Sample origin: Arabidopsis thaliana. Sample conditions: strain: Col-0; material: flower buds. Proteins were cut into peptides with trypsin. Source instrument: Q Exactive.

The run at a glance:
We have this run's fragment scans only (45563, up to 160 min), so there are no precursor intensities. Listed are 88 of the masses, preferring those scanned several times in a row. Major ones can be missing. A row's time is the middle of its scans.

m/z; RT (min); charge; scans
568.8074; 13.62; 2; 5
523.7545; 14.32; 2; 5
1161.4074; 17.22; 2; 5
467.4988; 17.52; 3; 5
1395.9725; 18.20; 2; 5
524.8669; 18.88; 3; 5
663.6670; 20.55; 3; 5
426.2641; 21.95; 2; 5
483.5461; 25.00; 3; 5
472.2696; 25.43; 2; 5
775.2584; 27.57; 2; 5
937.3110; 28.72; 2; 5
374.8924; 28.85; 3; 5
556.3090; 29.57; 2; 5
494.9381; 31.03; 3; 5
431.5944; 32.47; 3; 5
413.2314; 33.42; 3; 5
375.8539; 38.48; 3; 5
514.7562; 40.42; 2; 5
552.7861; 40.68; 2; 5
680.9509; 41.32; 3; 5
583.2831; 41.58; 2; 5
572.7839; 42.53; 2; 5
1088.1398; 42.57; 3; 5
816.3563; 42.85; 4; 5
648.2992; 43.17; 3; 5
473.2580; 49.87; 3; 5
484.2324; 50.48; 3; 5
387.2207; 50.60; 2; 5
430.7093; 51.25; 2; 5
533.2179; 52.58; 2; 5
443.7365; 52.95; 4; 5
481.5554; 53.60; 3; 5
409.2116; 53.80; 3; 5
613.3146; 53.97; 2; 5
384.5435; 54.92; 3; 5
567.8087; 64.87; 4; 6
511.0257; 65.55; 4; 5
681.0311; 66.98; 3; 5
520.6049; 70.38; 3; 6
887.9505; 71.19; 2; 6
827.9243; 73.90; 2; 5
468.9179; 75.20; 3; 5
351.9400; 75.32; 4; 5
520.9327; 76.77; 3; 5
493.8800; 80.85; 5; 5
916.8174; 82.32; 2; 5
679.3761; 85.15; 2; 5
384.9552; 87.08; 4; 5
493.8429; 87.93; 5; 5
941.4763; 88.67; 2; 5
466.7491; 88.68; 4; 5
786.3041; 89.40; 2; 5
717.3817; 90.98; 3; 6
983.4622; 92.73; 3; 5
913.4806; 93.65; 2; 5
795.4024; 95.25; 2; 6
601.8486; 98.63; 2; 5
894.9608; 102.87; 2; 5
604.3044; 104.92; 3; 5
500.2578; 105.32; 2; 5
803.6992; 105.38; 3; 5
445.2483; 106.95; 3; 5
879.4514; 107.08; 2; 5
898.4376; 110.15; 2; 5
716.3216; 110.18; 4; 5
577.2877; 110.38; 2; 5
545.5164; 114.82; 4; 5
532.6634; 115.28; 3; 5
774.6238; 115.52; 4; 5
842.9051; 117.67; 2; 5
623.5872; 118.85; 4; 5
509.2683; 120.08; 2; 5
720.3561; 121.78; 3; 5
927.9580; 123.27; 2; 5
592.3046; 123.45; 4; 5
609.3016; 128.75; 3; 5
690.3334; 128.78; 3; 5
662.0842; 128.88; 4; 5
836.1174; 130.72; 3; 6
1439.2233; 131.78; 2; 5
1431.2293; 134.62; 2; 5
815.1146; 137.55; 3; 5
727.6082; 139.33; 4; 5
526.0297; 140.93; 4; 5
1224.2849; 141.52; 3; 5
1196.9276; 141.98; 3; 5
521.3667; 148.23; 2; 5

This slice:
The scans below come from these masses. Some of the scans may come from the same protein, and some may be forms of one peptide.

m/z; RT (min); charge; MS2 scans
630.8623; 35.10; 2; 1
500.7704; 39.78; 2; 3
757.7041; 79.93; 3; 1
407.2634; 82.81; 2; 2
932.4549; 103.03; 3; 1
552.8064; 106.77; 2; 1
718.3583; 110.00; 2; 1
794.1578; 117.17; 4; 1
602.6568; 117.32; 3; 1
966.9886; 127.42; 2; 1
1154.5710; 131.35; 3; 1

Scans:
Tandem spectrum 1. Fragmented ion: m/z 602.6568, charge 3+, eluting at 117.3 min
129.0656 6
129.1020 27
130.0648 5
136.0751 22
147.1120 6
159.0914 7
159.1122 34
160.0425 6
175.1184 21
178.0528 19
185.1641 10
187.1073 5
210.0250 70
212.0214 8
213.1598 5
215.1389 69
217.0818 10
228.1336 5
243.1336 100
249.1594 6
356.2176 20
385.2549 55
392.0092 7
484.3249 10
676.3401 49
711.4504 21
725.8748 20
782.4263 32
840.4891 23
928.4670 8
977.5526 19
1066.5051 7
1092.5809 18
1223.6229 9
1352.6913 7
Proposed peptide: IELVGAMDHENLVPLR
Match confidence: very strong, 99%
Not ruled out: none
Protein: Probable inactive receptor kinase At1g48480 (RKL1, Q9LP77)
Matched peaks: 129.0656: int GA | 175.1184: y1 | 185.1641: int LV-CO | 213.1598: int LV | 215.1389: a2 | 228.1336: int NL | 243.1336: b2 | 356.2176: b3 | 385.2549: y3 | 484.3249: y4 | 676.3401: y12(2+) | 711.4504: y6 | 725.8748: y13(2+) | 782.4263: y14(2+) | 840.4891: y7 | 977.5526: y8 | 1092.5809: y9 | 1223.6229: y10

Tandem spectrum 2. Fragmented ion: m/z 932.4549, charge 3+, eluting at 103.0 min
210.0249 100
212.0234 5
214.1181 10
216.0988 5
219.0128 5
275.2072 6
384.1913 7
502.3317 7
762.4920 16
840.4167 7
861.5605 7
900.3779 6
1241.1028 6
Proposed peptide: VNTSSELDQDSEDGENNVVFIVQKK via the M+1 peak
Match confidence: weak, 55%
Not ruled out: none
Protein: Probable methyltransferase PMT8 (At1g04430, Q940J9), if the peptide is right
Matched peaks: 214.1181: b2 | 275.2072: y2 | 384.1913: b4-H2O | 502.3317: y4 | 762.4920: y6 | 861.5605: y7

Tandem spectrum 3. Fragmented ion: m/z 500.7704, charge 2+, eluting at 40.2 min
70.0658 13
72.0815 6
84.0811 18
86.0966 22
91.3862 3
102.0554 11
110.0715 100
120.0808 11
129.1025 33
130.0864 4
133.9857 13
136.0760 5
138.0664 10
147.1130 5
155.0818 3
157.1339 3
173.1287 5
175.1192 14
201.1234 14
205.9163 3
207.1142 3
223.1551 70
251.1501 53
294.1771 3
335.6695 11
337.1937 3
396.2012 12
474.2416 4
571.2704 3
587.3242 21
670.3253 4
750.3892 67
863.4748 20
Proposed peptide: HLYLQGNR
Match confidence: very strong, 99%
Not ruled out: none
Protein: Probable inactive receptor kinase At1g48480 (RKL1, Q9LP77)
Matched peaks: 86.0966: imm. L/I | 110.0715: imm. H | 136.0760: imm. Y | 175.1192: y1 | 223.1551: a2 | 251.1501: b2 | 396.2012: b3-H2O | 474.2416: y4 | 587.3242: y5 | 750.3892: y6 | 863.4748: y7

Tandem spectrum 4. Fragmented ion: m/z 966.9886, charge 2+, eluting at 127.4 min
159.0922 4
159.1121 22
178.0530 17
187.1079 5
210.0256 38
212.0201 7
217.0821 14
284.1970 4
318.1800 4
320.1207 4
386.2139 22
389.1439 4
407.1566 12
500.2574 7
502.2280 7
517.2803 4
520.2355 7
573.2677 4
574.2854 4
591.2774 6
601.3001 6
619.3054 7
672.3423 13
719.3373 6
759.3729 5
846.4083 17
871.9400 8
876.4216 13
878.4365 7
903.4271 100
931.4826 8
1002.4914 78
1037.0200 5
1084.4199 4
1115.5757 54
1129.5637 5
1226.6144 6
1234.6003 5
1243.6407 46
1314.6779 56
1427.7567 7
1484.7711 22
Proposed peptide: VSDFGLAQLVGSSATNPNR
Match confidence: very strong, 99%
Not ruled out: none
Protein: Probable inactive receptor kinase At1g48480 (RKL1, Q9LP77)
Matched peaks: 159.1121: a2 | 187.1079: b2 | 318.1800: int FGL | 320.1207: int DFG | 386.2139: y3 | 407.1566: int SDFG | 500.2574: y4 | 601.3001: y5 | 619.3054: b6 | 672.3423: y6 | 759.3729: y7 | 846.4083: y8 | 903.4271: y9 | 931.4826: b9 | 1002.4914: y10 | 1115.5757: y11 | 1226.6144: y12-NH3 | 1243.6407: y12 | 1314.6779: y13 | 1427.7567: y14 | 1484.7711: y15

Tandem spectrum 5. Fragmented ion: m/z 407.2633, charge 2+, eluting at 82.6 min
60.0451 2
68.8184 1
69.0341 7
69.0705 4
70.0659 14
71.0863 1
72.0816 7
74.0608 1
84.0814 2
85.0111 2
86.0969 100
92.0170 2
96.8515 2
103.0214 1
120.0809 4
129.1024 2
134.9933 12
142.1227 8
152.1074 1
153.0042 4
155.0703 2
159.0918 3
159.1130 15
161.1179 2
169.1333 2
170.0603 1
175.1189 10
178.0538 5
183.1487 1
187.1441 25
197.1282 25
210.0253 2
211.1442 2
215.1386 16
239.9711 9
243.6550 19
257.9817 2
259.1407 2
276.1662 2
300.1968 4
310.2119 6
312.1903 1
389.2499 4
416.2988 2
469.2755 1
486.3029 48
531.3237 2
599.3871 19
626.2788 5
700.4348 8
Proposed peptide: ITLPLTR
Match confidence: very strong, 99%
Not ruled out: none
Protein: Calcium-dependent lipid-binding (CaLB domain) family protein (At1g07310, Q9LNV0)
Matched peaks: 70.0659: imm. P | 74.0608: imm. T | 86.0969: imm. L/I | 175.1189: y1 | 183.1487: int LP-CO | 187.1441: a2 | 197.1282: b2-H2O | 211.1442: int LP | 215.1386: b2 | 243.6550: y4(2+) | 259.1407: y2-NH3 | 276.1662: y2 | 300.1968: y5(2+) | 310.2119: b3-H2O | 312.1903: int TLP | 389.2499: y3 | 469.2755: y4-NH3 | 486.3029: y4 | 599.3871: y5 | 700.4348: y6

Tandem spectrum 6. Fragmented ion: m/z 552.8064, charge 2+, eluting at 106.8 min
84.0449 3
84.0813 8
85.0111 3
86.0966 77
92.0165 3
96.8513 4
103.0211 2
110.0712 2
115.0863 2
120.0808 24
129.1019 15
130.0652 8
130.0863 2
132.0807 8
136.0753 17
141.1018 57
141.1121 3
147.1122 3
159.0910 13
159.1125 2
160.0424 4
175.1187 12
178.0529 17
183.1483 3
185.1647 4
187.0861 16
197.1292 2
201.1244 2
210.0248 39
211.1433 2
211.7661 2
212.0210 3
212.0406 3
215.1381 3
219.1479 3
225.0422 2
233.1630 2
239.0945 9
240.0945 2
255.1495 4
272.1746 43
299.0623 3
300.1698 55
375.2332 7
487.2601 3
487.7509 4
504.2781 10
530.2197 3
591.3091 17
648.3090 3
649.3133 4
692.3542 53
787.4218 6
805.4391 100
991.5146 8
Proposed peptide: LWLTSESLR
Match confidence: very strong, 99%
Not ruled out: none
Protein: Probable methyltransferase PMT8 (At1g04430, Q940J9) (or a close relative)
Matched peaks: 84.0449: imm. E-H2O | 86.0966: imm. L/I | 159.0910: imm. W | 175.1187: y1 | 197.1292: int LT-H2O | 201.1244: int SL | 215.1381: int LT | 272.1746: a2 | 300.1698: b2 | 375.2332: y3 | 487.7509: y8-NH3(2+) | 504.2781: y4 | 591.3091: y5 | 692.3542: y6 | 787.4218: y7-H2O | 805.4391: y7 | 991.5146: y8

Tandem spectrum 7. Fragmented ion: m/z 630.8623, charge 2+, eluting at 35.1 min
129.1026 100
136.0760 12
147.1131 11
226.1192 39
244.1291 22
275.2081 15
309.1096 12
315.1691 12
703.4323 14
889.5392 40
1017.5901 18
Proposed peptide: DKQSVVESIKK
Match confidence: very strong, 99%
Not ruled out: none
Protein: Probable methyltransferase PMT8 (At1g04430, Q940J9)
Matched peaks: 129.1026: y1-H2O | 147.1131: y1 | 226.1192: b2-H2O | 244.1291: b2 | 275.2081: y2 | 315.1691: int QSV | 703.4323: y6 | 889.5392: y8 | 1017.5901: y9

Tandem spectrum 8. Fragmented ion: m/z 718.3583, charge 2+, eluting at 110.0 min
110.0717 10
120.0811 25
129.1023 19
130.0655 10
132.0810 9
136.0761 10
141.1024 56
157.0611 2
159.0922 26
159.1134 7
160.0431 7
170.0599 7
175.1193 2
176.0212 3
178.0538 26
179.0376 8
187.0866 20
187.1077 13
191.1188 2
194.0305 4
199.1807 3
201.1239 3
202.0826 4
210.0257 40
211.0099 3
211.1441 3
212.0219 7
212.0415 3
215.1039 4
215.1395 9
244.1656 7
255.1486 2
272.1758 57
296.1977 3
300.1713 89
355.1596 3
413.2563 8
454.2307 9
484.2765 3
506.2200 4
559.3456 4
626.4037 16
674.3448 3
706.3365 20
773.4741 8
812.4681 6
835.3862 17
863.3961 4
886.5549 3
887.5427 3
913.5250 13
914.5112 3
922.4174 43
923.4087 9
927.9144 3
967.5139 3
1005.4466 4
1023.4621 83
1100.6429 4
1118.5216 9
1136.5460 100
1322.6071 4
Relative to scan 6, the neutral mass is about 331.10 Da heavier. The peaks in common include that scan's b2. Shifted by that mass: that scan's y1 to 506.2200 (y4 here), y3 to 706.3365 (y6 here), y4 to 835.3862 (y7 here), y5 to 922.4174 (y8 here), y6 to 1023.4621 (y9 here).
Proposed peptide: LWLTSESLRDSE
Match confidence: very strong, 99%
Not ruled out: none
Protein: Probable methyltransferase PMT8 (At1g04430, Q940J9)
Matched peaks: 159.0922: imm. W | 201.1239: int SL | 215.1395: int LT | 272.1758: a2 | 300.1713: b2 | 413.2563: b3 | 506.2200: y4 | 706.3365: y6 | 835.3862: y7 | 922.4174: y8 | 1005.4466: y9-H2O | 1023.4621: y9 | 1118.5216: y10-H2O | 1136.5460: y10 | 1322.6071: y11

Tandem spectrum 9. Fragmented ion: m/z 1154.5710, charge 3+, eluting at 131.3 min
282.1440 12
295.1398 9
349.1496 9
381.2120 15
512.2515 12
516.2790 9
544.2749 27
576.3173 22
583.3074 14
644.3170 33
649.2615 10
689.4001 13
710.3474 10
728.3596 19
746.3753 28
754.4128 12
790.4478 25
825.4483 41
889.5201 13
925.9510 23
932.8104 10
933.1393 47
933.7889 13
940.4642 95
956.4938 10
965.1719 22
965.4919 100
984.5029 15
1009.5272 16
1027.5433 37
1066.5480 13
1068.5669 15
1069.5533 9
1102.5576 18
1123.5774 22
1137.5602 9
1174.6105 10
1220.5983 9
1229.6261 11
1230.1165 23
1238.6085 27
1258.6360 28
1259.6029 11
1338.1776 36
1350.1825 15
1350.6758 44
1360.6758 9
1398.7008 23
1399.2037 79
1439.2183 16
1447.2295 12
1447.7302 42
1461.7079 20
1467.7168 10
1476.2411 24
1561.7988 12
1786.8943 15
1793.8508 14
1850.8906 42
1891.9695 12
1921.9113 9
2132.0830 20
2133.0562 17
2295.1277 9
Proposed peptide: FSNYGPPPSGPSAPVDAFLVTEYKPQAPPMGSR
Match confidence: strong, 90%
Not ruled out: none
Protein: Calcium-dependent lipid-binding (CaLB domain) family protein (At1g07310, Q9LNV0)
Matched peaks: 349.1496: b3 | 644.3170: y6 | 649.2615: b6-NH3 | 940.4642: y9 | 1068.5669: y10 | 1229.6261: y23(2+) | 1350.1825: y26(2+) | 1350.6758: y26(2+) M+1 | 1360.6758: y12 | 1398.7008: y27(2+) | 1447.2295: y28(2+) | 1461.7079: y13 | 1891.9695: y17

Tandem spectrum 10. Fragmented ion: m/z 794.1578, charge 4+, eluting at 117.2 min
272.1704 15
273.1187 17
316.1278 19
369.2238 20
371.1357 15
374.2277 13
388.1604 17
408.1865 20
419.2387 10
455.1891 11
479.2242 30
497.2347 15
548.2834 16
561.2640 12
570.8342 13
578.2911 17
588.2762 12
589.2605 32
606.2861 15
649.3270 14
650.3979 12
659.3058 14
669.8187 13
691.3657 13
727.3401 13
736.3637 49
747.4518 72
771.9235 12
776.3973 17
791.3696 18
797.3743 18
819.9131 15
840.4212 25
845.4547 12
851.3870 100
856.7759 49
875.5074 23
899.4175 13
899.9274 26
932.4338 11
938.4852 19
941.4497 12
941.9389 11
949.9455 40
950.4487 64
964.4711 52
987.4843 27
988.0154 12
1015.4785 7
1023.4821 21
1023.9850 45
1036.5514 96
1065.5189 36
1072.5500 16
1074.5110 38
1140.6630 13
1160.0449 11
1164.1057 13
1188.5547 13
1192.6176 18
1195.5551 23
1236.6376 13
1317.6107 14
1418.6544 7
Proposed peptide: ASNYGLPSGPSAPVDAFSSIDHKQPPLAPPR
Match confidence: very strong, 99%
Not ruled out: none
Protein: Calcium-dependent lipid-binding (CaLB domain) family protein (At1g07310, Q9LNV0)
Matched peaks: 272.1704: y2 | 273.1187: b3 | 369.2238: y3 | 374.2277: y7(2+) | 419.2387: y11(3+) | 497.2347: int PSGPSA | 570.8342: y10(2+) | 578.2911: a6 | 588.2762: b6-H2O | 589.2605: b6-NH3 | 606.2861: b6 | 650.3979: y6 | 691.3657: y19(3+) | 747.4518: y7 | 771.9235: y14(2+) | 776.3973: y30(4+) | 845.4547: y15(2+) | 856.7759: y25(3+) | 875.5074: y8 | 938.4852: y17(2+) | 988.0154: y18(2+) | 1036.5514: y19(2+) | 1140.6630: y10 | 1164.1057: y22(2+) | 1192.6176: y23(2+)
Looks chimeric with: SSSGGTHLLFSNETLDSTEFPR [z=3] - 548.2834: y4 | 649.3270: y5 | 727.3401: b8 | 736.3637: y6 | 840.4212: b9 | 851.3870: y7 | 964.4711: y8 | 987.4843: b10 | 1065.5189: y9 | 1074.5110: b11 | 1188.5547: b12 | 1317.6107: b13 | 1418.6544: b14

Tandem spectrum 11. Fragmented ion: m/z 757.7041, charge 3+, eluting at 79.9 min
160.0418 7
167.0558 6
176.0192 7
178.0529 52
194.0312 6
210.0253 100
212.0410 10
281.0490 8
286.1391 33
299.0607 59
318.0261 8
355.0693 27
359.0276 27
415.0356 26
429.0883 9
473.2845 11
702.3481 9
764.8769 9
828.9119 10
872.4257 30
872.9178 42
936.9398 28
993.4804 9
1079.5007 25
Proposed peptide: IGDLESQNQELARDNDAINR
Match confidence: strong, 90%
Not ruled out: none
Protein: Peroxisomal and mitochondrial division factor 2 (PMD2, Q9SHJ6)
Matched peaks: 286.1391: b3 | 473.2845: y4 | 702.3481: y6 | 764.8769: y13(2+) | 828.9119: y14(2+) | 872.4257: y15(2+) | 936.9398: y16(2+) | 993.4804: y17(2+) | 1079.5007: y19(2+)

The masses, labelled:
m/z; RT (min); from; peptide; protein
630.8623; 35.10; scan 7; DKQSVVESIKK; At1g04430
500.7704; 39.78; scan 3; HLYLQGNR; RKL1
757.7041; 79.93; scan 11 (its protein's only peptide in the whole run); IGDLESQNQELARDNDAINR; PMD2 (rests on one peptide)
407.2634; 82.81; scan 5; ITLPLTR; Calcium-dependent lipid-binding (CaLB domain) family protein (Q9LNV0)
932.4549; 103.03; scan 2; VNTSSELDQDSEDGENNVVFIVQKK via the M+1 peak (uncertain); At1g04430, if the peptide is right
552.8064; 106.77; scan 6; LWLTSESLR; At1g04430 (or a close relative)
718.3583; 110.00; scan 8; LWLTSESLRDSE; At1g04430
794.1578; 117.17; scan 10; ASNYGLPSGPSAPVDAFSSIDHKQPPLAPPR; Calcium-dependent lipid-binding (CaLB domain) family protein (Q9LNV0)
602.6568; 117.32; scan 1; IELVGAMDHENLVPLR; RKL1
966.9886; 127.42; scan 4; VSDFGLAQLVGSSATNPNR; RKL1
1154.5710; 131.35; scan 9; FSNYGPPPSGPSAPVDAFLVTEYKPQAPPMGSR; Calcium-dependent lipid-binding (CaLB domain) family protein (Q9LNV0)

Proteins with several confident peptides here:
- Scans 1, 3 and 4: 3 peptides of Probable inactive receptor kinase At1g48480 (RKL1, Q9LP77). These scans cover residues 125-132, 415-430 and 512-530 of its 655 residues.
- Scans 5, 9 and 10: 3 peptides of Calcium-dependent lipid-binding (CaLB domain) family protein (At1g07310, Q9LNV0). These scans cover residues 61-67 and 226-289 of its 352 residues.
- Scans 6, 7 and 8: 3 peptides of Probable methyltransferase PMT8 (At1g04430, Q940J9). These scans cover residues 562-572 and 612-623 of its 623 residues. 1 of the peptides could also come from a close relative. Scan 2 may belong here too.